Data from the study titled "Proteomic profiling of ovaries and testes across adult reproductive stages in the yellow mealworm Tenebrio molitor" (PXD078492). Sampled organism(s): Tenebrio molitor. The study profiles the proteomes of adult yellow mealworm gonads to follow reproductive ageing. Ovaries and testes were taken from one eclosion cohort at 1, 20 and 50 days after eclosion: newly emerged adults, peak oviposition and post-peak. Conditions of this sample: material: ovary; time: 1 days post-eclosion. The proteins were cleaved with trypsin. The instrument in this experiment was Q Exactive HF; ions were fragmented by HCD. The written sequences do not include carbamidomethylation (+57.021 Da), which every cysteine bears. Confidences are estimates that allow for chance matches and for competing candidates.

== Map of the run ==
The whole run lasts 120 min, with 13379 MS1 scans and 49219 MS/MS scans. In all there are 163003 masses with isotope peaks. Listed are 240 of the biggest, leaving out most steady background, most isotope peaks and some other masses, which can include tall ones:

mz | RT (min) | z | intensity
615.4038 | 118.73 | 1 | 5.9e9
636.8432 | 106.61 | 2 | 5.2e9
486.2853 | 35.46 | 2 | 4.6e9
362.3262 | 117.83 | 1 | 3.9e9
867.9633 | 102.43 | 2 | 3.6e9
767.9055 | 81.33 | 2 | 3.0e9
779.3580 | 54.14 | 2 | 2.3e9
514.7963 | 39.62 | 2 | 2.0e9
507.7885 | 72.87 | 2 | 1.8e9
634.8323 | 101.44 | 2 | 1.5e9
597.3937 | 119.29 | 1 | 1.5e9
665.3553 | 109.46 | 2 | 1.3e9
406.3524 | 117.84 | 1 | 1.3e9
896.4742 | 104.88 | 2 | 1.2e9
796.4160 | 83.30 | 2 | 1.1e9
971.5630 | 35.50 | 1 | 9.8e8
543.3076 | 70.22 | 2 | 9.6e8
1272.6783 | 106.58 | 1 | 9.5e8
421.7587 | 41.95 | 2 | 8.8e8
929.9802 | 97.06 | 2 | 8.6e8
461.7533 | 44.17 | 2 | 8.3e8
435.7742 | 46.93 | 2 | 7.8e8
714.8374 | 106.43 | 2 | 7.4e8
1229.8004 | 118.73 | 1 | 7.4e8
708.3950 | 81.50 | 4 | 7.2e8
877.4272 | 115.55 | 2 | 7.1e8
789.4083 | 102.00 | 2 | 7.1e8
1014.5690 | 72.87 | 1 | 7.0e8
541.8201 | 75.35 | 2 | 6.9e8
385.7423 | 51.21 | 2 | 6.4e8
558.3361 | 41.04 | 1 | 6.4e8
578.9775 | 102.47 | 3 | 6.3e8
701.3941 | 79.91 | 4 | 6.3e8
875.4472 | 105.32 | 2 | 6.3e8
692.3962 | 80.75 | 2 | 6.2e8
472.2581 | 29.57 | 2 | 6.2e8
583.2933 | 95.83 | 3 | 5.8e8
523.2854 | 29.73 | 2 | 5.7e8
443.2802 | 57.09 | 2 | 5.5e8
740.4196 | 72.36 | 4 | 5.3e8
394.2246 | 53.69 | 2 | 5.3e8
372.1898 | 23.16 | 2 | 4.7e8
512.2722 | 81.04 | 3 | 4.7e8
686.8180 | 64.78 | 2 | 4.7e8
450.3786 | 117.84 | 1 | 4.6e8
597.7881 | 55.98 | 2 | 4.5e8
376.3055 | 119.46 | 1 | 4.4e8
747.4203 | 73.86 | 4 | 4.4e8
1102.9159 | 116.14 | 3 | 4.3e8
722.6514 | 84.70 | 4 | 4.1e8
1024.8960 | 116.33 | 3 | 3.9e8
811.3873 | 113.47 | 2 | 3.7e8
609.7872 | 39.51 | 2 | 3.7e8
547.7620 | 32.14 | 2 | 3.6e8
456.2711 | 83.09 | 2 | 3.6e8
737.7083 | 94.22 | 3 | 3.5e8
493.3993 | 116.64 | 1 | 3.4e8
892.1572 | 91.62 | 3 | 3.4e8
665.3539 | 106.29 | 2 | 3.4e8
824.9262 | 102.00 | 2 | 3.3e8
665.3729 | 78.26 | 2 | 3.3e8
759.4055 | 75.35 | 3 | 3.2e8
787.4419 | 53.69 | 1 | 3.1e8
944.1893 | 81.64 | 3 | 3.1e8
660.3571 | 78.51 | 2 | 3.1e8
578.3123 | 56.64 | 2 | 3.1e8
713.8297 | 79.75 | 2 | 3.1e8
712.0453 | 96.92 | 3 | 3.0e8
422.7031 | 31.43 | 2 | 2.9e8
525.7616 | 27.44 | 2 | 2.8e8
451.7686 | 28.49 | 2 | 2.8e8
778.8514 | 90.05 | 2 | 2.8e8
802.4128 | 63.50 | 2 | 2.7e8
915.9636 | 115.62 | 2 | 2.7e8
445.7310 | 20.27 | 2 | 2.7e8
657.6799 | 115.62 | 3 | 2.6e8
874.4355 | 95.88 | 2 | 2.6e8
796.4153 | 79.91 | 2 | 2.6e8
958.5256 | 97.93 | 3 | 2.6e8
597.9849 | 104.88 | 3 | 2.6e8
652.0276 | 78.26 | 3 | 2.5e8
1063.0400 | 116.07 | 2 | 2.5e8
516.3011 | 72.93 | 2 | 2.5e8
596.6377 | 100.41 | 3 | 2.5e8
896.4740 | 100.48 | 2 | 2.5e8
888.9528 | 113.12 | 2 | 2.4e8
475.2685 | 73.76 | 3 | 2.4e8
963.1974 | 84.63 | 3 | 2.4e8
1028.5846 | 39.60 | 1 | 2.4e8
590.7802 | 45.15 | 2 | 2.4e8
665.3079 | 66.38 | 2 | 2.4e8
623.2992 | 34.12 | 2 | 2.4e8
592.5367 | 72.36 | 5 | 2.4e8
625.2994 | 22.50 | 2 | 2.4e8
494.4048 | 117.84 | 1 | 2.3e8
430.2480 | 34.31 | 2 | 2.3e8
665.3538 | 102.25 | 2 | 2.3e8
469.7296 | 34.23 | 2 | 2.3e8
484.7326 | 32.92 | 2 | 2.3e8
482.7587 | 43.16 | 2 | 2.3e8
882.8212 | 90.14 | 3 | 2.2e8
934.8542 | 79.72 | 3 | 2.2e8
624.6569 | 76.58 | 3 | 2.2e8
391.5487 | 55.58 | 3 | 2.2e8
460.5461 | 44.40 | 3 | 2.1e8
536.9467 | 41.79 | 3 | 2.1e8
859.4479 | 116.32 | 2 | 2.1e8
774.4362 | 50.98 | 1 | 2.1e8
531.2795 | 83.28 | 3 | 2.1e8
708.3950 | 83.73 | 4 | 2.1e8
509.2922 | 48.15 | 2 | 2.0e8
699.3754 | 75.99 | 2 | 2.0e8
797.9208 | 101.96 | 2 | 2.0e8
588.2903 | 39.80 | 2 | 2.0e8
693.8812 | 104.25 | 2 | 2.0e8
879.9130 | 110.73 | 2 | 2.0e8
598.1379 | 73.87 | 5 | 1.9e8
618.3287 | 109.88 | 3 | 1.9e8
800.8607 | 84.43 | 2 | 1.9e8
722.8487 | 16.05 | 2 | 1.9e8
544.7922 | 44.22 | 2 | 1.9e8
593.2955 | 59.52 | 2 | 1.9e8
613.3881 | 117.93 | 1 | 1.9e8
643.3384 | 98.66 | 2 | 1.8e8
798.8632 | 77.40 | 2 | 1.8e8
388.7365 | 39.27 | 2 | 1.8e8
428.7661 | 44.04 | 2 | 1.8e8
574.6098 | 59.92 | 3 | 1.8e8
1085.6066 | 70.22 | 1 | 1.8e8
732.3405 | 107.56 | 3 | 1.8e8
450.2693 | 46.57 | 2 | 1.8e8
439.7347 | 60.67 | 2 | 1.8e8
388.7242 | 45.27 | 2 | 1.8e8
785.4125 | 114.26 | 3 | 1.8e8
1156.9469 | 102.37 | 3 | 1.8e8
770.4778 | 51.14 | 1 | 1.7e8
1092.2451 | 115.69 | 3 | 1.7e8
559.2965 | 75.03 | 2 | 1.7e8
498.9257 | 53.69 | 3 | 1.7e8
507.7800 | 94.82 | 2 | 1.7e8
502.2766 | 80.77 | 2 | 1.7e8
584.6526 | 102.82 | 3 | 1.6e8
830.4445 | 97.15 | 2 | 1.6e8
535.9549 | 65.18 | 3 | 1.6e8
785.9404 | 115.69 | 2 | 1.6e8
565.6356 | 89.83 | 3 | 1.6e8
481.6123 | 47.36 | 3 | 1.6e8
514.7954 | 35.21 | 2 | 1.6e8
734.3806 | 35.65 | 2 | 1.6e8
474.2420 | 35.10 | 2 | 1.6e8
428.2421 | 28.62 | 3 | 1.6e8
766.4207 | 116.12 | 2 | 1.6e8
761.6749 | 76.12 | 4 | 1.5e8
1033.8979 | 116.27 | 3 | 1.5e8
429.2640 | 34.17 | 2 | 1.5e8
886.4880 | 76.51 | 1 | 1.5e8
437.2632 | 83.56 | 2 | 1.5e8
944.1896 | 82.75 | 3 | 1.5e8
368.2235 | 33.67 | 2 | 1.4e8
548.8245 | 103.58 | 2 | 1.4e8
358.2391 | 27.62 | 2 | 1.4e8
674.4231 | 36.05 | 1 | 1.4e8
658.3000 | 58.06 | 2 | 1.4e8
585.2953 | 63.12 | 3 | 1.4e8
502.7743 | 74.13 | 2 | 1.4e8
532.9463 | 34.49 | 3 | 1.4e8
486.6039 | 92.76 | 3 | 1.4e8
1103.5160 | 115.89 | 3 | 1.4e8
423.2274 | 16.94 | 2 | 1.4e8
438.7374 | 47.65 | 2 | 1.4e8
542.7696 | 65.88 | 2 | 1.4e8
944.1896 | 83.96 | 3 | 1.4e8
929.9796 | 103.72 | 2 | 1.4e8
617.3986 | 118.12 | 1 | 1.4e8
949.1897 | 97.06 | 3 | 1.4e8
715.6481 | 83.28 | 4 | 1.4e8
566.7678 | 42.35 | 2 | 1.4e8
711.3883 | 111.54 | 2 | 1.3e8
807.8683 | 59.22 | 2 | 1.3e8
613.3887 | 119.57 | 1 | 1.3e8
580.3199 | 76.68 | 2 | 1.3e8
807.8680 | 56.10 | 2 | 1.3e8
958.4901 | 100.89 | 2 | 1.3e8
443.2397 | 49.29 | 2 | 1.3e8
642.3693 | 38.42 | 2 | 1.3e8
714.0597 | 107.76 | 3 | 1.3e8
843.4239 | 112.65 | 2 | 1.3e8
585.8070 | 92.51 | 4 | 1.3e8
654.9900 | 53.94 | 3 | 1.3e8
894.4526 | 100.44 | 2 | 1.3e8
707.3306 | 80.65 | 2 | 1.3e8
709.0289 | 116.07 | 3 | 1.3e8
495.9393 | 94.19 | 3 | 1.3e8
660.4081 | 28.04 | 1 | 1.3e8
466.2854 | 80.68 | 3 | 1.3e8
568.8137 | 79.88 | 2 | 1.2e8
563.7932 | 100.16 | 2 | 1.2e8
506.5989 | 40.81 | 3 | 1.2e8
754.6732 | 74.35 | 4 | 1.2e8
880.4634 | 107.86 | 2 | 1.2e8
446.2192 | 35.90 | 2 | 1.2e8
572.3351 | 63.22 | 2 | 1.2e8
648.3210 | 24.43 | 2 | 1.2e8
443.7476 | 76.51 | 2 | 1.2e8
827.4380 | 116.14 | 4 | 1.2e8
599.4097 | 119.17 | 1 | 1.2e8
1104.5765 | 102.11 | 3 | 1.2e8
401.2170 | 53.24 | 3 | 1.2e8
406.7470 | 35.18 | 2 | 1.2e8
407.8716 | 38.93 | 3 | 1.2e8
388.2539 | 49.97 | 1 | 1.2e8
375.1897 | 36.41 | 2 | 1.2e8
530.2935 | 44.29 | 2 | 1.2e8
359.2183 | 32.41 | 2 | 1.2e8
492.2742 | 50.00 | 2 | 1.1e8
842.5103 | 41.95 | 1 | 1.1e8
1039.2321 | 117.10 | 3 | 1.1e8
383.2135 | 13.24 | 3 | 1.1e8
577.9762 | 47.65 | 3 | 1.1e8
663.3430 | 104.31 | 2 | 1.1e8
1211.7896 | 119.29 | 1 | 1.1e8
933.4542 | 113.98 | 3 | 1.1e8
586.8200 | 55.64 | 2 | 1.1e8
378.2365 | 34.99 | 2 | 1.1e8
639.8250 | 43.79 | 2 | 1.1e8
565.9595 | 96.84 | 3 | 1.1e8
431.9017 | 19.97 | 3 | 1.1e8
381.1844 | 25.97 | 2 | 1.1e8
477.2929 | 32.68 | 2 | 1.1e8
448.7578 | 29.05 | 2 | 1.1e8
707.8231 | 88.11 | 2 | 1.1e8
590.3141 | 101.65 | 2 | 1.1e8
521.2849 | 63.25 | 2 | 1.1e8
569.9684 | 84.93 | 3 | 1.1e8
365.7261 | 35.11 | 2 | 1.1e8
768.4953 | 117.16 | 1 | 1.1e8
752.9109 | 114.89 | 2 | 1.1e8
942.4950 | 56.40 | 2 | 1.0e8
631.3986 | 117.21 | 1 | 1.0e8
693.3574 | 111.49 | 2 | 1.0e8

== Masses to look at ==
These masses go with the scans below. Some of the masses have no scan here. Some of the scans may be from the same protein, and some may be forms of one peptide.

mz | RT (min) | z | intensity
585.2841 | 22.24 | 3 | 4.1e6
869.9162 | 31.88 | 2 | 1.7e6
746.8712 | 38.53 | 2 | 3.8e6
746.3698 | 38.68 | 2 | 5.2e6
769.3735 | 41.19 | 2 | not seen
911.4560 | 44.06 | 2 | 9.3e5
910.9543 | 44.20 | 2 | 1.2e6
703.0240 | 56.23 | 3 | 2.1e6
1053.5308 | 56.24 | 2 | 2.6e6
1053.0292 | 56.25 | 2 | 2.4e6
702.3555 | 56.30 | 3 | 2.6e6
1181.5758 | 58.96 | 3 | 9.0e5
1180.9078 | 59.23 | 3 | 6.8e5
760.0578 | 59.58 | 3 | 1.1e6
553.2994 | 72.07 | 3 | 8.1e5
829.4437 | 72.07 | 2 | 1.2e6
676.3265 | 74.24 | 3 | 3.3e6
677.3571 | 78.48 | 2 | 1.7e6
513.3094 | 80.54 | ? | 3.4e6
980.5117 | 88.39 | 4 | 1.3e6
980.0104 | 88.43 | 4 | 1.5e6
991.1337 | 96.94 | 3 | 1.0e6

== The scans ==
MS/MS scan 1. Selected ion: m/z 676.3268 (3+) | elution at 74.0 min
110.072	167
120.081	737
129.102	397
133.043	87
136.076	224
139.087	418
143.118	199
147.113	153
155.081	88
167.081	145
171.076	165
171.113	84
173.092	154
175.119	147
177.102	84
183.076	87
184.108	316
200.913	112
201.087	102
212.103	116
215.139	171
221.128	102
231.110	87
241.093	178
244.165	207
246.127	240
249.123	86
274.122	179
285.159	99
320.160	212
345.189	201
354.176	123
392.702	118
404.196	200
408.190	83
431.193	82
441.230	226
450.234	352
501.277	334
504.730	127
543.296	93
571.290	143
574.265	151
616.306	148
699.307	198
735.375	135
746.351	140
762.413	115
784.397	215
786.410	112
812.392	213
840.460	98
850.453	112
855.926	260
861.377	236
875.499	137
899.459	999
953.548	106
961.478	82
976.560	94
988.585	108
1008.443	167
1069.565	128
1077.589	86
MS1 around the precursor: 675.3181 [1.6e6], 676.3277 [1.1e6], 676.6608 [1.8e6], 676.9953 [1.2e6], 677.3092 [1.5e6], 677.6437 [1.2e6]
Proposed peptides: no reliable match

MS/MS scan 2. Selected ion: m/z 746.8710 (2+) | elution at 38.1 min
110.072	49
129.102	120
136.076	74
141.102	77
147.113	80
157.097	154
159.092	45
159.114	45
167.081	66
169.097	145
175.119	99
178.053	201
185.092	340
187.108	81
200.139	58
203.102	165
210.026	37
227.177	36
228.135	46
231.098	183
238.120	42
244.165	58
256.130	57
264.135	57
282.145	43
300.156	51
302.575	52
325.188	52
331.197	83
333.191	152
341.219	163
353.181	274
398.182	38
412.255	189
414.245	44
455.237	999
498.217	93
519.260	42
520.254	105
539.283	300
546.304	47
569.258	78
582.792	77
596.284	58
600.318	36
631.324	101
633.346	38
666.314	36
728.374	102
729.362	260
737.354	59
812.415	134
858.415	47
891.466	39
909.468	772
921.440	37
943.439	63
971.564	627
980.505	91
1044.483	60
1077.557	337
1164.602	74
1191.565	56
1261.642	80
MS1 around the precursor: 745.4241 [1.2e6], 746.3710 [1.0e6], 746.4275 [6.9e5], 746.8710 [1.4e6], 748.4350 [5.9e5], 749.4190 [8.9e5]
Proposed peptides:
* TEPSPAPPTSDAPPK picked at isotope +1 0.99
Source protein: glycogenin glucosyltransferase (GEV33_004062, A0A8J6HH77)
Ions assigned: 129.10 (y1-H2O) | 141.10 (internal PA-CO) | 147.11 (y1) | 157.10 (internal PS-CO) | 167.08 (internal PS-H2O) | 169.10 (internal PA) | 185.09 (internal PS) | 203.10 (a2) | 231.10 (b2) | 238.12 (internal SPA-H2O) | 244.17 (y2) | 256.13 (internal SPA) | 264.14 (internal PSP-H2O) | 282.15 (internal PSP) | 300.16 (a3) | 341.22 (y3) | 353.18 (internal PSPA) | 412.26 (y4) | 455.24 (y9 2+) | 498.22 (internal PPTSD) | 539.28 (y11 2+) | 569.26 (internal PPTSDA) | 631.32 (y13 2+) | 812.42 (y8) | 909.47 (y9) | 980.51 (y10) | 1077.56 (y11) | 1261.64 (y13)

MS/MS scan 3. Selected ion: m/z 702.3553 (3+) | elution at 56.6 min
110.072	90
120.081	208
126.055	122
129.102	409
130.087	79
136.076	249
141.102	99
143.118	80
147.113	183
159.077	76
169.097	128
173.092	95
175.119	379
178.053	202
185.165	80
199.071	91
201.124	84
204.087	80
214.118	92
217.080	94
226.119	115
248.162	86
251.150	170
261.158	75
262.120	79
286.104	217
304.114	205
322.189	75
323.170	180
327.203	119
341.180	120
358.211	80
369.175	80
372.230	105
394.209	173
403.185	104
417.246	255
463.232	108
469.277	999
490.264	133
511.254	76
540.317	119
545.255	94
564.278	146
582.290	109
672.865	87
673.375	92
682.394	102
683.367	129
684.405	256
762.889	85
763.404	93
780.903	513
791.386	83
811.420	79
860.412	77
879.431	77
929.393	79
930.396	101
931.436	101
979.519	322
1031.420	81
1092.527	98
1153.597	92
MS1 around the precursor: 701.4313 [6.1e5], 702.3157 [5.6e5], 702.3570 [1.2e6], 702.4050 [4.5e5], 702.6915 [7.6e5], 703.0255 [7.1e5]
Proposed peptides:
* SSEVAAPPQASTPAEAAAPPQK 0.90
Source protein: glycogenin glucosyltransferase (GEV33_004062, A0A8J6HH77)
Ions assigned: 129.10 (y1-H2O) | 130.09 (y1-NH3) | 147.11 (y1) | 214.12 (internal AAA) | 286.10 (b3-H2O) | 304.11 (b3) | 323.17 (internal PPQ) | 369.18 (internal PAEA) | 394.21 (internal APPQ) | 403.19 (b4) | 469.28 (y4) | 490.26 (y10 2+) | 511.25 (internal PAEAAA) | 540.32 (y5) | 545.26 (b6) | 582.29 (internal PPQAST) | 682.39 (y7) | 780.90 (y16 2+) | 979.52 (y10)

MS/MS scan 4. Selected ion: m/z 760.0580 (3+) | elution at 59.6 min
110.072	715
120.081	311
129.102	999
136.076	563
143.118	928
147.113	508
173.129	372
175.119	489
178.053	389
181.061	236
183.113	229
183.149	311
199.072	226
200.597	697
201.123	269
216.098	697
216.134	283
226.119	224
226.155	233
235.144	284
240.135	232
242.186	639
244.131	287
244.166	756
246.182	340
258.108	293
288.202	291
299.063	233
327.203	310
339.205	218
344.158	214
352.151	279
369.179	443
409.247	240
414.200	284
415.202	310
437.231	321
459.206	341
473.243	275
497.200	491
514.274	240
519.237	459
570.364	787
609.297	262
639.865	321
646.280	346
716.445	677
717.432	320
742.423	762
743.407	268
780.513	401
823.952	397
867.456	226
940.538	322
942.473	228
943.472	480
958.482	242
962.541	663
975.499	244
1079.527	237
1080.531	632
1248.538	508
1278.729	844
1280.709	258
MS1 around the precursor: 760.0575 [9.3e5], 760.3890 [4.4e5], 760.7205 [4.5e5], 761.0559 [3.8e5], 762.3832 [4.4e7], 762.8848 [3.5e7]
Proposed peptides:
* SQQEASPAAEPLQCPIPTKPK picked at isotope +1 0.99
Source protein: glycogenin glucosyltransferase (GEV33_004062, A0A8J6HH77)
Ions assigned: 129.10 (y1-H2O) | 147.11 (y1) | 199.07 (b2-NH3) | 216.10 (b2) | 226.16 (y2-H2O) | 240.14 (internal PAA) | 244.17 (y2) | 327.20 (internal PTK) | 339.21 (internal PLQ) | 344.16 (b3) | 369.18 (internal PAAE) | 409.25 (internal PIPT) | 570.36 (y5) | 639.87 (y11 2+) | 780.51 (y7) | 823.95 (y15 2+) | 867.46 (y16 2+) | 940.54 (y8) | 1278.73 (y11)

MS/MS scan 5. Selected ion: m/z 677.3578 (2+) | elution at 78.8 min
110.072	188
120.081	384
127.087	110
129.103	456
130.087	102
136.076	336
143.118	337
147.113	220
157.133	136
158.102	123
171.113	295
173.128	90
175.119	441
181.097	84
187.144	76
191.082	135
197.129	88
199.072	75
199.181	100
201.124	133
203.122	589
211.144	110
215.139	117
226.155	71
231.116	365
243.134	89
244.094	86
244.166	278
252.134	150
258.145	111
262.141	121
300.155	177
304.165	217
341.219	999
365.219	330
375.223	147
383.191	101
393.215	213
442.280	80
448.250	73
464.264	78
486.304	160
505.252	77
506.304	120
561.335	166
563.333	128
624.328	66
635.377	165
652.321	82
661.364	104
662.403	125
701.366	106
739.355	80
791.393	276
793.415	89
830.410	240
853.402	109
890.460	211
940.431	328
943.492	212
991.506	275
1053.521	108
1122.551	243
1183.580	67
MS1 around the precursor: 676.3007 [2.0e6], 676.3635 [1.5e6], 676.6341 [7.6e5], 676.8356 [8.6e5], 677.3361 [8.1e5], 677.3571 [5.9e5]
Proposed peptides:
* EPALLECSLPPK 0.99
Source protein: glycogenin glucosyltransferase (GEV33_004062, A0A8J6HH77)
Ions assigned: 129.10 (y1-H2O) | 130.09 (y1-NH3) | 147.11 (y1) | 226.16 (y2-H2O) | 244.17 (y2) | 341.22 (y3) | 393.22 (b4-H2O) | 701.37 (y6) | 830.41 (y7) | 943.49 (y8)

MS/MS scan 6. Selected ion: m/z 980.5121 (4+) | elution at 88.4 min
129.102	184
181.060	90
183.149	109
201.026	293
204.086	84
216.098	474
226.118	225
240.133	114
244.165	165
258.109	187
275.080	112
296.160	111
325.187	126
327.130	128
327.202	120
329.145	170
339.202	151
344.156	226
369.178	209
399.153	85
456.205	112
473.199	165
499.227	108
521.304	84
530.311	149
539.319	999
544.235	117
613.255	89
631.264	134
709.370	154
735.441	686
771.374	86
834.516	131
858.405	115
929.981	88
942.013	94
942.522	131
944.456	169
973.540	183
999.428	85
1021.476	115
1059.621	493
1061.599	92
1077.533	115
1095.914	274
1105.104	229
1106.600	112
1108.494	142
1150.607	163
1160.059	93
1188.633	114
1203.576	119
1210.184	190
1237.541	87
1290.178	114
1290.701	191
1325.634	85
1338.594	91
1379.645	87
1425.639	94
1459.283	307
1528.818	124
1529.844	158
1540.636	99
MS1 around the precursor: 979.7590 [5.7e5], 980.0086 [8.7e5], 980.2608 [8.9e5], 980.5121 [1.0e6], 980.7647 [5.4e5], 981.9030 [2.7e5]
Proposed peptides:
* SQQEASPAAEPLQCPIPTKPKEPTAAEPQVPVPPTPK picked at isotope +3 0.90
Source protein: glycogenin glucosyltransferase (GEV33_004062, A0A8J6HH77)
Ions assigned: 129.10 (y1-H2O) | 216.10 (b2) | 226.12 (internal PQ) | 240.13 (internal PAA) | 244.17 (y2) | 258.11 (internal QE) | 296.16 (internal PPT) | 325.19 (internal PQV) | 327.13 (b3-NH3) | 327.20 (y3-H2O) | 329.15 (internal QEA) | 339.20 (internal PLQ) | 344.16 (b3) | 369.18 (internal PAAE) | 473.20 (b4) | 521.30 (y5-H2O) | 530.31 (y10 2+) | 539.32 (y5) | 544.24 (b5) | 613.26 (b6-H2O) | 631.26 (b6) | 709.37 (internal PLQCPI) | 735.44 (y7) | 834.52 (y8) | 942.01 (y18 2+) | 942.52 (y18 2+ isotope) | 999.43 (b10) | 1059.62 (y10) | 1095.91 (y31 3+) | 1105.10 (y21 2+) | 1210.18 (y23 2+) | 1290.18 (y24 2+) | 1459.28 (y27 2+) | 1528.82 (y15)

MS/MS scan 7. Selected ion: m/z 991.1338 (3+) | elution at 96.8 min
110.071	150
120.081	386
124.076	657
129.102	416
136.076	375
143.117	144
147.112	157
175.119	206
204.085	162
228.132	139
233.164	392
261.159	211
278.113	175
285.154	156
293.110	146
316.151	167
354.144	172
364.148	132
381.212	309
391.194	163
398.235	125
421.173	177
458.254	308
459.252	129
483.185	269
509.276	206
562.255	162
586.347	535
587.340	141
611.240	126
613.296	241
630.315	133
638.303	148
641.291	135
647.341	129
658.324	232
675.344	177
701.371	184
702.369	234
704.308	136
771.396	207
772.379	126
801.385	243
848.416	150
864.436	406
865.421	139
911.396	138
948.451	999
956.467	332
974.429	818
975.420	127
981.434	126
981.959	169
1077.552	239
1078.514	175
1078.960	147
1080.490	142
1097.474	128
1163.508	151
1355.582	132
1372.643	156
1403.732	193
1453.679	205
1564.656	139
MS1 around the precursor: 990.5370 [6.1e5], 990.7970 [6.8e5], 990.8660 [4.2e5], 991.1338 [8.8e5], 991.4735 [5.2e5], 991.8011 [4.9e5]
Proposed peptides:
* LFGQAQGLGHGYADDEAYNVYDKPWR picked at isotope +1 0.90
Source protein: Guanine nucleotide-binding protein subunit alpha (GEV33_011068, A0A8J6HC77)
Ions assigned: 110.07 (immonium H) | 120.08 (immonium F) | 136.08 (immonium Y) | 175.12 (y1) | 228.13 (internal GLG) | 233.16 (a2) | 261.16 (b2) | 364.15 (internal EAY) | 458.25 (y3) | 586.35 (y4) | 701.37 (y5) | 702.37 (b7) | 864.44 (y6) | 981.43 (y16 2+) | 1077.55 (y8) | 1163.51 (y20 2+)

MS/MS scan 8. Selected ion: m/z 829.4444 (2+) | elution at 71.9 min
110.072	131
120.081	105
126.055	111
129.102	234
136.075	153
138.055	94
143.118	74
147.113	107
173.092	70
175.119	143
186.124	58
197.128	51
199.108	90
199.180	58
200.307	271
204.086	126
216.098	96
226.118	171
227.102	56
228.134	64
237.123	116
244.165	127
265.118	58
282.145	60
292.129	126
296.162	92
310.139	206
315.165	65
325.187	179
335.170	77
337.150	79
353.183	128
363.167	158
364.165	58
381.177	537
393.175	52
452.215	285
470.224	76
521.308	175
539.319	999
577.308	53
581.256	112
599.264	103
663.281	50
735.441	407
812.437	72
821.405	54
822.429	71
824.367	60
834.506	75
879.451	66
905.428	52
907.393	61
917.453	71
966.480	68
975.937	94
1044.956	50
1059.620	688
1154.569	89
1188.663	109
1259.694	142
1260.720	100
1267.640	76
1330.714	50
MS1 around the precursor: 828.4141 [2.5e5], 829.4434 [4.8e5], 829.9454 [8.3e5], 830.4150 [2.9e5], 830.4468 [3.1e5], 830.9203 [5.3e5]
Proposed peptides:
* EPTAAEPQVPVPPTPK 0.99
Source protein: glycogenin glucosyltransferase (GEV33_004062, A0A8J6HH77)
Ions assigned: 129.10 (y1-H2O) | 147.11 (y1) | 173.09 (internal TA) | 197.13 (internal VP) | 199.11 (a2) | 226.12 (internal PQ) | 227.10 (b2) | 228.13 (internal QV) | 244.17 (y2) | 296.16 (internal PPT) | 310.14 (b3-H2O) | 325.19 (internal PQV) | 381.18 (b4-H2O) | 452.22 (b5-H2O) | 470.22 (b5) | 521.31 (y5-H2O) | 539.32 (y5) | 581.26 (b6-H2O) | 599.26 (b6) | 735.44 (y7) | 824.37 (b8) | 834.51 (y8) | 905.43 (b9-H2O) | 1059.62 (y10) | 1188.66 (y11) | 1259.69 (y12) | 1330.71 (y13)

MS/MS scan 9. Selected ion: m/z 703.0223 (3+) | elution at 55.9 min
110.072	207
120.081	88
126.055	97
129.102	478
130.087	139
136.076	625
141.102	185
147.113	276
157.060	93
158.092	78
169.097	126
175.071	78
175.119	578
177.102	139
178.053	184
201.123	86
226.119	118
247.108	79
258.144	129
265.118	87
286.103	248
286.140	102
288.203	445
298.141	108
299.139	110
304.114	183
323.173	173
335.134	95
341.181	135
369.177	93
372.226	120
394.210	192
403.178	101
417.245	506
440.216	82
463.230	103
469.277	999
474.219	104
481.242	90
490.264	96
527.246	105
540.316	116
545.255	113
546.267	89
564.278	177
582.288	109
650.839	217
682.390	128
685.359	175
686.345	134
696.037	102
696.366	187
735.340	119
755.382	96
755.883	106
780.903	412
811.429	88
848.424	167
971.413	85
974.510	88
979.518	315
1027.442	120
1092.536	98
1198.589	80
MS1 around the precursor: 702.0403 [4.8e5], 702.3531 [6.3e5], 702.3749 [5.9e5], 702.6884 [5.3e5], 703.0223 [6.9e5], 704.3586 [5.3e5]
Proposed peptides:
* SSEVAAPPQASTPAEAAAPPQK picked at isotope +2 0.99
Source protein: glycogenin glucosyltransferase (GEV33_004062, A0A8J6HH77)
Ions assigned: 129.10 (y1-H2O) | 130.09 (y1-NH3) | 147.11 (y1) | 157.06 (b2-H2O) | 175.07 (b2) | 258.14 (y2-NH3) | 286.10 (b3-H2O) | 286.14 (internal STP) | 298.14 (internal PAE) | 304.11 (b3) | 323.17 (internal PPQ) | 369.18 (internal PAEA) | 372.23 (y3) | 394.21 (internal APPQ) | 403.18 (b4) | 440.22 (internal PAEAA) | 469.28 (y4) | 474.22 (b5) | 481.24 (internal PPQAS) | 490.26 (y10 2+) | 527.25 (b6-H2O) | 540.32 (y5) | 545.26 (b6) | 582.29 (internal PPQAST) | 682.39 (y7) | 780.90 (y16 2+) | 811.43 (y8) | 979.52 (y10)

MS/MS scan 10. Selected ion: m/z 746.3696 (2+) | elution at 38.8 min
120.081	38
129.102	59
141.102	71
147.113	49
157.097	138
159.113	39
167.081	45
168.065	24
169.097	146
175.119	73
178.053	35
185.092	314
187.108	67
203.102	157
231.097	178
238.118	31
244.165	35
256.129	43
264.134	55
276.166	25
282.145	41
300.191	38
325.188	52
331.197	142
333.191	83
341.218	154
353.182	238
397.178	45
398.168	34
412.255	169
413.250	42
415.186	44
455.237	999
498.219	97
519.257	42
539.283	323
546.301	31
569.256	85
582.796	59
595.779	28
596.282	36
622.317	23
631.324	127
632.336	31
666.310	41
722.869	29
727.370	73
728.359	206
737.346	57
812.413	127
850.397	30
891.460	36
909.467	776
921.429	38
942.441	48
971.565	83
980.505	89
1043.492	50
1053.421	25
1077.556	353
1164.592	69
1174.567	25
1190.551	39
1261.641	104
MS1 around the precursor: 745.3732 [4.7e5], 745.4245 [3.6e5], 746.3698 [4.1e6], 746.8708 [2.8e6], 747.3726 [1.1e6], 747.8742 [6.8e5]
Proposed peptides:
* TEPSPAPPTSDAPPK 0.99
Source protein: glycogenin glucosyltransferase (GEV33_004062, A0A8J6HH77)
Ions assigned: 129.10 (y1-H2O) | 141.10 (internal PA-CO) | 147.11 (y1) | 157.10 (internal PS-CO) | 167.08 (internal PS-H2O) | 169.10 (internal PA) | 185.09 (internal PS) | 203.10 (a2) | 231.10 (b2) | 238.12 (internal SPA-H2O) | 244.17 (y2) | 256.13 (internal SPA) | 264.13 (internal PSP-H2O) | 282.15 (internal PSP) | 341.22 (y3) | 353.18 (internal PSPA) | 412.26 (y4) | 415.19 (b4) | 455.24 (y9 2+) | 498.22 (internal PPTSD) | 539.28 (y11 2+) | 569.26 (internal PPTSDA) | 582.80 (y12 2+) | 622.32 (y13-H2O 2+) | 631.32 (y13 2+) | 812.41 (y8) | 891.46 (y9-H2O) | 909.47 (y9) | 980.51 (y10) | 1077.56 (y11) | 1164.59 (y12) | 1261.64 (y13)

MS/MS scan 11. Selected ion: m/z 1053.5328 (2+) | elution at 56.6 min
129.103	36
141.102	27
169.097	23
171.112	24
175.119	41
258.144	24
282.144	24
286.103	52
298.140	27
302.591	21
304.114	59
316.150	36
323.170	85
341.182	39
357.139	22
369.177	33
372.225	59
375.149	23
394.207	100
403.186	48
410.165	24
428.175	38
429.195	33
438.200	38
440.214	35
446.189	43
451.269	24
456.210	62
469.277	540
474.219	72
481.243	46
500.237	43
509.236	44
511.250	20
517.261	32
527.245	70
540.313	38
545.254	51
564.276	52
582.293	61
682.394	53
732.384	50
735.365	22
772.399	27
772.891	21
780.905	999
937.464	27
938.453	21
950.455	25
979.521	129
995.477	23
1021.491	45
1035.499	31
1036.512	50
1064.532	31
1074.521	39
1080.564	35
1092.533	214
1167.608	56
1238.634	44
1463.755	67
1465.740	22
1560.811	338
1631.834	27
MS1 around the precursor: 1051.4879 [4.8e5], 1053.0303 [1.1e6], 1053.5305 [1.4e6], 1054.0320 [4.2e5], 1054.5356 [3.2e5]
Proposed peptides:
* SSEVAAPPQASTPAEAAAPPQK picked at isotope +1 0.99
Source protein: glycogenin glucosyltransferase (GEV33_004062, A0A8J6HH77)
Ions assigned: 129.10 (y1-H2O) | 141.10 (internal AP-CO) | 169.10 (internal AP) | 171.11 (internal VA) | 258.14 (y2-NH3) | 286.10 (b3-H2O) | 298.14 (internal PAE) | 304.11 (b3) | 316.15 (internal SEV) | 323.17 (internal PPQ) | 369.18 (internal PAEA) | 372.23 (y3) | 394.21 (internal APPQ) | 403.19 (b4) | 440.21 (internal PAEAA) | 451.27 (y4-H2O) | 456.21 (b5-H2O) | 469.28 (y4) | 474.22 (b5) | 481.24 (internal PPQAS) | 511.25 (internal PAEAAA) | 517.26 (a6) | 527.25 (b6-H2O) | 540.31 (y5) | 545.25 (b6) | 582.29 (internal PPQAST) | 682.39 (y7) | 732.38 (y15 2+) | 772.40 (y16-NH3 2+) | 780.91 (y16 2+) | 938.45 (b10) | 979.52 (y10) | 1080.56 (y11) | 1167.61 (y12) | 1238.63 (y13) | 1463.76 (y15) | 1560.81 (y16) | 1631.83 (y17)

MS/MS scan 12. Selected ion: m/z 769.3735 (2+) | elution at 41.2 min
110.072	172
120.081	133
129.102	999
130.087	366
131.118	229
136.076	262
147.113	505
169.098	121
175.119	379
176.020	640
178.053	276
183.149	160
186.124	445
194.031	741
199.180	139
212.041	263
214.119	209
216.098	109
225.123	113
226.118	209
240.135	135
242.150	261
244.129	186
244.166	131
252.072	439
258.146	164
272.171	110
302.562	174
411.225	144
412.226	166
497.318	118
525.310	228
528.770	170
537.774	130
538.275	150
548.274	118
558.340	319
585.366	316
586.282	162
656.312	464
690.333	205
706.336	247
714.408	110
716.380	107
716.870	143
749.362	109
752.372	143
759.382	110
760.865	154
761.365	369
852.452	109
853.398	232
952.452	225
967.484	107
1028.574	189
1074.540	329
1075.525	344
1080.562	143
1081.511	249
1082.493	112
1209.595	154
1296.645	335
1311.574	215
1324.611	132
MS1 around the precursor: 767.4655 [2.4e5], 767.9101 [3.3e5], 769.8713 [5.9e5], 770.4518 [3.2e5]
Proposed peptides:
* NVDKEVYGEDLEK 0.99
Source protein: Guanine nucleotide-binding protein subunit alpha (GEV33_011068, A0A8J6HC77)
Ions assigned: 129.10 (y1-H2O) | 130.09 (y1-NH3) | 136.08 (immonium Y) | 147.11 (y1) | 186.12 (a2) | 214.12 (b2) | 258.15 (y2-H2O) | 586.28 (b5) | 690.33 (y6) | 760.87 (precursor-NH3 2+) | 853.40 (y7) | 952.45 (y8) | 1081.51 (y9) | 1209.60 (y10) | 1324.61 (y11)

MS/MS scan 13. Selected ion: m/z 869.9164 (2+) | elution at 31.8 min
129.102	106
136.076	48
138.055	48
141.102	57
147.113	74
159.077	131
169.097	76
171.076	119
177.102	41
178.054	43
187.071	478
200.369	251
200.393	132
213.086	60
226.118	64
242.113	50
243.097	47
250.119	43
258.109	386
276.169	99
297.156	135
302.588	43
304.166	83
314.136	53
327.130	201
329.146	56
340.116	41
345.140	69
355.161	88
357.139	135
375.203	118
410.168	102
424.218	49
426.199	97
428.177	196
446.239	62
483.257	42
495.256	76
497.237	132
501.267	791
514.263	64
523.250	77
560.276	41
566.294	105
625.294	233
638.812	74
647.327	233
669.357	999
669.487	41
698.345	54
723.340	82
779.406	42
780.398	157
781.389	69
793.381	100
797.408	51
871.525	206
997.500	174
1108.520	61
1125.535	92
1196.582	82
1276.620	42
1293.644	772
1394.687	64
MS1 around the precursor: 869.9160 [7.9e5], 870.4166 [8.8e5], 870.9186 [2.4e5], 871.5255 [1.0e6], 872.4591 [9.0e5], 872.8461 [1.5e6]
Proposed peptides:
* DAASTPAQEAQPAPQEK 0.99
Source protein: glycogenin glucosyltransferase (GEV33_004062, A0A8J6HH77)
Ions assigned: 129.10 (y1-H2O) | 141.10 (internal PA-CO) | 147.11 (y1) | 159.08 (a2) | 169.10 (internal PA) | 187.07 (b2) | 226.12 (internal QP) | 258.11 (b3) | 297.16 (internal PAQ) | 327.13 (b4-H2O) | 329.15 (internal AQE) | 345.14 (b4) | 355.16 (internal PQE) | 426.20 (internal PAQE) | 428.18 (b5-H2O) | 483.26 (y4-H2O) | 497.24 (internal PAQEA) | 501.27 (y4) | 523.25 (internal PAPQE) | 625.29 (internal PAQEAQ) | 638.81 (y12-NH3 2+) | 647.33 (y12 2+) | 669.36 (y6) | 779.41 (y7-H2O) | 797.41 (y7) | 997.50 (y9) | 1108.52 (y10-NH3) | 1196.58 (y11) | 1276.62 (y12-NH3) | 1293.64 (y12) | 1394.69 (y13)

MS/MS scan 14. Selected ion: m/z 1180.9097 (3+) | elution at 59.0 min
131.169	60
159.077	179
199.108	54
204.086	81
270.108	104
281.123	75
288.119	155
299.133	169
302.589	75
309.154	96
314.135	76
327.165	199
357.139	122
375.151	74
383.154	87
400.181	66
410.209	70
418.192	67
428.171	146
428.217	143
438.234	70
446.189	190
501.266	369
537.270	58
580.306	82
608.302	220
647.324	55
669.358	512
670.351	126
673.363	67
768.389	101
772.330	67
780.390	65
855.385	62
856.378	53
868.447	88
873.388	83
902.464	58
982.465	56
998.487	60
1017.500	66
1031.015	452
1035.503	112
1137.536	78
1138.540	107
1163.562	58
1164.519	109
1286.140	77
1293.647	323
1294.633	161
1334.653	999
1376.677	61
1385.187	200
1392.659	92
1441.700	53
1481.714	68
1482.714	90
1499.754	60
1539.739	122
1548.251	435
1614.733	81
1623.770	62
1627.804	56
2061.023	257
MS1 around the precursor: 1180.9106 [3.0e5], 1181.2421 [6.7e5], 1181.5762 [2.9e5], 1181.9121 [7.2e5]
Relative to scan 13, this peptide measures about 1801.89 Da heavier. Recurring here: that scan's y4, y6, y12 and y12 2+.
Proposed peptides:
* SAESAPTQTPPAEAAAPPKDAASTPAQEAQPAPQEK 0.90
Source protein: glycogenin glucosyltransferase (GEV33_004062, A0A8J6HH77)
Ions assigned: 159.08 (b2) | 199.11 (internal PT) | 270.11 (b3-H2O) | 288.12 (b3) | 309.15 (internal PTQ-H2O) | 327.17 (internal PTQ) | 357.14 (b4-H2O) | 375.15 (b4) | 400.18 (internal AQEA) | 418.19 (a5) | 428.17 (b5-H2O) | 428.22 (internal PTQT) | 438.23 (internal PPKD) | 446.19 (b5) | 501.27 (y4) | 537.27 (internal PPAEAA) | 580.31 (internal PPKDAA) | 647.32 (y12 2+) | 669.36 (y6) | 780.39 (y7-NH3) | 855.39 (b9-H2O) | 856.38 (b9-NH3) | 868.45 (y8) | 873.39 (b9) | 1031.02 (y20 2+) | 1138.54 (b12) | 1286.14 (y26 2+) | 1293.65 (y12) | 1334.65 (y27 2+) | 1376.68 (y13-H2O) | 1385.19 (y28 2+) | 1481.71 (y14) | 1482.71 (y14 isotope) | 1499.75 (y30 2+) | 1539.74 (y31-NH3 2+) | 1548.25 (y31 2+) | 1623.77 (y16) | 2061.02 (y20)

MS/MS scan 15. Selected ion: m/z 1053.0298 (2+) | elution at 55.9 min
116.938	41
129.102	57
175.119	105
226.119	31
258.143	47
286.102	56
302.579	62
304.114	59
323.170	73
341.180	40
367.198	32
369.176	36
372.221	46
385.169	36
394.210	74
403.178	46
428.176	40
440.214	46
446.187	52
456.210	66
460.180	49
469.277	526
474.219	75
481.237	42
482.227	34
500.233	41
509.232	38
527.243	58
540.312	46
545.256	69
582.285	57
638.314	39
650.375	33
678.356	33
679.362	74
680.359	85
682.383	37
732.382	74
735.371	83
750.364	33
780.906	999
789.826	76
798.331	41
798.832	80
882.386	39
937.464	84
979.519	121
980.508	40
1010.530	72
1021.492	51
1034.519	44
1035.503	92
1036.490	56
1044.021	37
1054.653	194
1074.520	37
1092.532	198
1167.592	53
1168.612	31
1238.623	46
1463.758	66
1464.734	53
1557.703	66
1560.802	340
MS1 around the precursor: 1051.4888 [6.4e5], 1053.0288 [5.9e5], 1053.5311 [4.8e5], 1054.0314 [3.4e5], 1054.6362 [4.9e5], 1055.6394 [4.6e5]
Same neutral mass as scan 3, at another charge. The peaks in common include scan 3's b3, b4, b6, y4, y5, y7, y10 and y16 2+.
Proposed peptides:
* SSEVAAPPQASTPAEAAAPPQK 0.99
Source protein: glycogenin glucosyltransferase (GEV33_004062, A0A8J6HH77)
Ions assigned: 129.10 (y1-H2O) | 226.12 (internal PQ) | 258.14 (y2-NH3) | 286.10 (b3-H2O) | 304.11 (b3) | 323.17 (internal PPQ) | 369.18 (internal PAEA) | 372.22 (y3) | 385.17 (b4-H2O) | 394.21 (internal APPQ) | 403.18 (b4) | 440.21 (internal PAEAA) | 456.21 (b5-H2O) | 469.28 (y4) | 474.22 (b5) | 481.24 (internal PPQAS) | 527.24 (b6-H2O) | 540.31 (y5) | 545.26 (b6) | 582.29 (internal PPQAST) | 682.38 (y7) | 732.38 (y15 2+) | 780.91 (y16 2+) | 979.52 (y10) | 1044.02 (precursor-H2O 2+) | 1167.59 (y12) | 1238.62 (y13) | 1463.76 (y15) | 1560.80 (y16)

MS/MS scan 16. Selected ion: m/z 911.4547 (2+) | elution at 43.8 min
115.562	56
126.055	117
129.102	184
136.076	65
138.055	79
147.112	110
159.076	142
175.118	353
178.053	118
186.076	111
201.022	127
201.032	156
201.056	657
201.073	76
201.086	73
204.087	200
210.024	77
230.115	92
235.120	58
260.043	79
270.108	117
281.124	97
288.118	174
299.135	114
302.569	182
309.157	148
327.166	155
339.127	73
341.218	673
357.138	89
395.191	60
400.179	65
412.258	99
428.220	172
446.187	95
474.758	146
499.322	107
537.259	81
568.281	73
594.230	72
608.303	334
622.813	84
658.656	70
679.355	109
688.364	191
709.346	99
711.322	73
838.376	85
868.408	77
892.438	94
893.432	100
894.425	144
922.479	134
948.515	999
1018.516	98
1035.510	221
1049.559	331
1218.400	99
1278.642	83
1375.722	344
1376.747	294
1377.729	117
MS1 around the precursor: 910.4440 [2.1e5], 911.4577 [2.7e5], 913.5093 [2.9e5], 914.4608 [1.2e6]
Proposed peptides:
* SAESAPTQTPPAEAAAPPK picked at isotope +1 0.90
Source protein: glycogenin glucosyltransferase (GEV33_004062, A0A8J6HH77)
Ions assigned: 129.10 (y1-H2O) | 147.11 (y1) | 159.08 (b2) | 270.11 (b3-H2O) | 288.12 (b3) | 309.16 (internal PTQ-H2O) | 327.17 (internal PTQ) | 341.22 (y3) | 357.14 (b4-H2O) | 395.19 (internal PPAE) | 412.26 (y4) | 446.19 (b5) | 474.76 (y10 2+) | 679.36 (y14-H2O 2+) | 688.36 (y14 2+) | 948.52 (y10) | 1049.56 (y11) | 1375.72 (y14)

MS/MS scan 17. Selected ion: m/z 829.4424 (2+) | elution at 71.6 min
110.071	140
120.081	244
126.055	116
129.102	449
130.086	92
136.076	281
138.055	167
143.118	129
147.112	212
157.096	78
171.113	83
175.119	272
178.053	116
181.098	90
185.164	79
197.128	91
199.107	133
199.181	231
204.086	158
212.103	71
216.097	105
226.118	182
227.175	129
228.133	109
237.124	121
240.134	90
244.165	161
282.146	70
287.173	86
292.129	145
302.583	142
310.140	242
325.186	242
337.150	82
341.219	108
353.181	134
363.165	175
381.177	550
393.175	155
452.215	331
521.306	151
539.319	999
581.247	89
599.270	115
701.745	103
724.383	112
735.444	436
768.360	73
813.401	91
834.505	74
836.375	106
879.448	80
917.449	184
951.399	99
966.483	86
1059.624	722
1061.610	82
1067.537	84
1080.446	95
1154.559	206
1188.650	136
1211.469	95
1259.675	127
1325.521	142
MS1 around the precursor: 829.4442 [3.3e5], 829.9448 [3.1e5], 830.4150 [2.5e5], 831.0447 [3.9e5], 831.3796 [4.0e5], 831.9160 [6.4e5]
The same precursor as scan 8 and at about the same time. Shared peaks include that scan's y1, y2, y5, y7, y8, y10, y11 and y12.
Proposed peptides:
* EPTAAEPQVPVPPTPK 0.98
Source protein: glycogenin glucosyltransferase (GEV33_004062, A0A8J6HH77)
Ions assigned: 129.10 (y1-H2O) | 130.09 (y1-NH3) | 147.11 (y1) | 197.13 (internal VP) | 199.11 (a2) | 226.12 (internal PQ) | 228.13 (internal QV) | 244.17 (y2) | 310.14 (b3-H2O) | 325.19 (internal PQV) | 381.18 (b4-H2O) | 452.22 (b5-H2O) | 521.31 (y5-H2O) | 539.32 (y5) | 581.25 (b6-H2O) | 599.27 (b6) | 735.44 (y7) | 834.51 (y8) | 1059.62 (y10) | 1188.65 (y11) | 1259.68 (y12)

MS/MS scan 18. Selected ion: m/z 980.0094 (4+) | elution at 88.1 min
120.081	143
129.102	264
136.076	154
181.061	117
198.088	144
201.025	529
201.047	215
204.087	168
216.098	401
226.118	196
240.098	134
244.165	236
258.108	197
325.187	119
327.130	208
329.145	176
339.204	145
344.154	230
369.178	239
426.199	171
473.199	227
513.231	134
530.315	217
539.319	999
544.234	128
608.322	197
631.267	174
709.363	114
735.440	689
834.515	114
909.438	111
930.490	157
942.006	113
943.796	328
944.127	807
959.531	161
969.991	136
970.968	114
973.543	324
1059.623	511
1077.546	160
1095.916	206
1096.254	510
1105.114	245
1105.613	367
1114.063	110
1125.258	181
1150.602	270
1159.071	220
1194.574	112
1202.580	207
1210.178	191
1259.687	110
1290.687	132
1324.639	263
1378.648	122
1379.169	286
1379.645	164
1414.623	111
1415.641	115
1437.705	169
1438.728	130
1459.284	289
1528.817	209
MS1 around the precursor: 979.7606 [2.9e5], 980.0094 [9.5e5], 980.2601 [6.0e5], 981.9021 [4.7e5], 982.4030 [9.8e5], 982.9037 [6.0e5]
Proposed peptides:
* SQQEASPAAEPLQCPIPTKPKEPTAAEPQVPVPPTPK picked at isotope +1 0.90
Source protein: glycogenin glucosyltransferase (GEV33_004062, A0A8J6HH77)
Ions assigned: 129.10 (y1-H2O) | 198.09 (b2-H2O) | 216.10 (b2) | 244.17 (y2) | 325.19 (internal PQV) | 327.13 (b3-NH3) | 329.15 (internal QEA) | 339.20 (internal PLQ) | 344.15 (b3) | 369.18 (internal PAAE) | 426.20 (internal AEPQ) | 473.20 (b4) | 530.32 (y10 2+) | 539.32 (y5) | 544.23 (b5) | 631.27 (b6) | 735.44 (y7) | 834.52 (y8) | 942.01 (y18 2+) | 1059.62 (y10) | 1095.92 (y31 3+) | 1096.25 (y31 3+ isotope) | 1105.11 (y21 2+) | 1105.61 (y21 2+ isotope) | 1194.57 (b22 2+) | 1210.18 (y23 2+) | 1259.69 (y12) | 1459.28 (y27 2+) | 1528.82 (y15)

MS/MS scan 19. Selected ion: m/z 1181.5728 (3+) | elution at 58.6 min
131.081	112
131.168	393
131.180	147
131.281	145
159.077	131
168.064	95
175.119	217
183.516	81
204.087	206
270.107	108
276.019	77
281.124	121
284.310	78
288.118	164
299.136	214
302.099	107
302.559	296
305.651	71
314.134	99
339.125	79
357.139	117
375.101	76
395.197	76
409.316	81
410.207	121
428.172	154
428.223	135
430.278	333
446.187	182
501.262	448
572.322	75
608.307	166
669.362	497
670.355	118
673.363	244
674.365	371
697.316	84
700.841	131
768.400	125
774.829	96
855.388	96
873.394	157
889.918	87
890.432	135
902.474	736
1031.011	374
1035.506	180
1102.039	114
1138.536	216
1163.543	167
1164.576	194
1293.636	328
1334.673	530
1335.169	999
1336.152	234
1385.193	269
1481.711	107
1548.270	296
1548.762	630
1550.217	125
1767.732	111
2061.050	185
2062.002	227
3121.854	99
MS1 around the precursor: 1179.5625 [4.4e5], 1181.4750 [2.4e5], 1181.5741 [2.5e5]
Proposed peptides:
* SAESAPTQTPPAEAAAPPKDAASTPAQEAQPAPQEK picked at isotope +2 0.90
Source protein: glycogenin glucosyltransferase (GEV33_004062, A0A8J6HH77)
Ions assigned: 131.08 (a2) | 159.08 (b2) | 270.11 (b3-H2O) | 288.12 (b3) | 357.14 (b4-H2O) | 428.17 (b5-H2O) | 446.19 (b5) | 501.26 (y4) | 669.36 (y6) | 855.39 (b9-H2O) | 873.39 (b9) | 1031.01 (y20 2+) | 1102.04 (y22 2+) | 1138.54 (b12) | 1164.58 (b25-NH3 2+) | 1293.64 (y12) | 1334.67 (y27 2+) | 1335.17 (y27 2+ isotope) | 1385.19 (y28 2+) | 1481.71 (y14) | 1548.27 (y31 2+) | 1548.76 (y31 2+ isotope) | 2061.05 (y20)

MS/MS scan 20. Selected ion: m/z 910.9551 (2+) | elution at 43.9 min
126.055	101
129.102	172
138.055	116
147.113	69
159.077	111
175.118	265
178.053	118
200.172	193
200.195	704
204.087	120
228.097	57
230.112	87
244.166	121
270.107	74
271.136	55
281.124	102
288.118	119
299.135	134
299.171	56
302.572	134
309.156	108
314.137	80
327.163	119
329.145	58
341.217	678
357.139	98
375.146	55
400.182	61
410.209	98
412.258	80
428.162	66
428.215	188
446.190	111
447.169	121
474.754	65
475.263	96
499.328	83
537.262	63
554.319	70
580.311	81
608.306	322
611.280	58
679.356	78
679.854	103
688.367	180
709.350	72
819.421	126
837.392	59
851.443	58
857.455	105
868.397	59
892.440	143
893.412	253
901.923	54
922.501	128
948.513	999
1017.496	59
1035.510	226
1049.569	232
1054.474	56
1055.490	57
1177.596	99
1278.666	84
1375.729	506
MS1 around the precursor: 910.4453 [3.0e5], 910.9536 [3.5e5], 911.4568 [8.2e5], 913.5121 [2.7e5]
Compared with scan 14, the neutral mass is about 1719.81 Da lighter. Recurring here: scan 14's b2, b3, b4 and b5. Shifted by that mass, divided by the ion's charge: scan 14's y20 to 341.22 (y3 here), y27 2+ to 474.75 (y10 2+ here).
Proposed peptides:
* SAESAPTQTPPAEAAAPPK 0.99
Source protein: glycogenin glucosyltransferase (GEV33_004062, A0A8J6HH77)
Ions assigned: 129.10 (y1-H2O) | 147.11 (y1) | 159.08 (b2) | 230.11 (internal TQ) | 244.17 (y2) | 270.11 (b3-H2O) | 288.12 (b3) | 309.16 (internal PTQ-H2O) | 327.16 (internal PTQ) | 341.22 (y3) | 357.14 (b4-H2O) | 375.15 (b4) | 412.26 (y4) | 428.22 (internal PTQT) | 446.19 (b5) | 474.75 (y10 2+) | 537.26 (internal PPAEAA) | 554.32 (y6) | 580.31 (y12-H2O 2+) | 679.36 (y14-H2O 2+) | 679.85 (y14-NH3 2+) | 688.37 (y14 2+) | 948.51 (y10) | 1049.57 (y11) | 1278.67 (y13) | 1375.73 (y14)

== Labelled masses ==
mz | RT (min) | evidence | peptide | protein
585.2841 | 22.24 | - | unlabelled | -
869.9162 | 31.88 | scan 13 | DAASTPAQEAQPAPQEK | glycogenin glucosyltransferase (A0A8J6HH77)
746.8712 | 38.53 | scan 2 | TEPSPAPPTSDAPPK picked at isotope +1 | glycogenin glucosyltransferase (A0A8J6HH77)
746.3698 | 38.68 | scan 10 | TEPSPAPPTSDAPPK | glycogenin glucosyltransferase (A0A8J6HH77)
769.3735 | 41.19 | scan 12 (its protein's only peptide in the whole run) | NVDKEVYGEDLEK | Guanine nucleotide-binding protein subunit alpha (A0A8J6HC77) (rests on one peptide)
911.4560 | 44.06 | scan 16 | SAESAPTQTPPAEAAAPPK picked at isotope +1 | glycogenin glucosyltransferase (A0A8J6HH77)
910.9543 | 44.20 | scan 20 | SAESAPTQTPPAEAAAPPK | glycogenin glucosyltransferase (A0A8J6HH77)
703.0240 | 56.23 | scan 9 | SSEVAAPPQASTPAEAAAPPQK picked at isotope +2 | glycogenin glucosyltransferase (A0A8J6HH77)
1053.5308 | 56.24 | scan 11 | SSEVAAPPQASTPAEAAAPPQK picked at isotope +1 | glycogenin glucosyltransferase (A0A8J6HH77)
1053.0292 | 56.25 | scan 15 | SSEVAAPPQASTPAEAAAPPQK | glycogenin glucosyltransferase (A0A8J6HH77)
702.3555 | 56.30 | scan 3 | SSEVAAPPQASTPAEAAAPPQK | glycogenin glucosyltransferase (A0A8J6HH77)
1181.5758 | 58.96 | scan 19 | SAESAPTQTPPAEAAAPPKDAASTPAQEAQPAPQEK picked at isotope +2 | glycogenin glucosyltransferase (A0A8J6HH77)
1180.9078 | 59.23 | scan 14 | SAESAPTQTPPAEAAAPPKDAASTPAQEAQPAPQEK | glycogenin glucosyltransferase (A0A8J6HH77)
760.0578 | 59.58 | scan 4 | SQQEASPAAEPLQCPIPTKPK picked at isotope +1 | glycogenin glucosyltransferase (A0A8J6HH77)
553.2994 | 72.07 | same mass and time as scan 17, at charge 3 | EPTAAEPQVPVPPTPK | glycogenin glucosyltransferase (A0A8J6HH77)
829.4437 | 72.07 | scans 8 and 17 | EPTAAEPQVPVPPTPK | glycogenin glucosyltransferase (A0A8J6HH77)
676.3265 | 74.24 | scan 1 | unlabelled | -
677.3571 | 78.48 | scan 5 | EPALLECSLPPK | glycogenin glucosyltransferase (A0A8J6HH77)
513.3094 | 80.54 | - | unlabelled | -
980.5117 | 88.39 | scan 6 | SQQEASPAAEPLQCPIPTKPKEPTAAEPQVPVPPTPK picked at isotope +3 | glycogenin glucosyltransferase (A0A8J6HH77)
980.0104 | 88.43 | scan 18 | SQQEASPAAEPLQCPIPTKPKEPTAAEPQVPVPPTPK picked at isotope +1 | glycogenin glucosyltransferase (A0A8J6HH77)
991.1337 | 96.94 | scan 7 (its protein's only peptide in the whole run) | LFGQAQGLGHGYADDEAYNVYDKPWR picked at isotope +1 | Guanine nucleotide-binding protein subunit alpha (A0A8J6HC77) (rests on one peptide)

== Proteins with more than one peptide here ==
- Scans 2, 3, 4, 5, 6, 8, 9, 10, 11, 13, 14, 15, 16, 17, 18, 19 and 20: 9 peptides of glycogenin glucosyltransferase (GEV33_004062, A0A8J6HH77). These scans cover residues 586-637, 655-666, 832-853 and 907-942 of its 997 residues.
- Scans 7 and 12: 2 peptides of Guanine nucleotide-binding protein subunit alpha (GEV33_011068, A0A8J6HC77). These scans cover residues 819-844 and 859-871 of its 938 residues.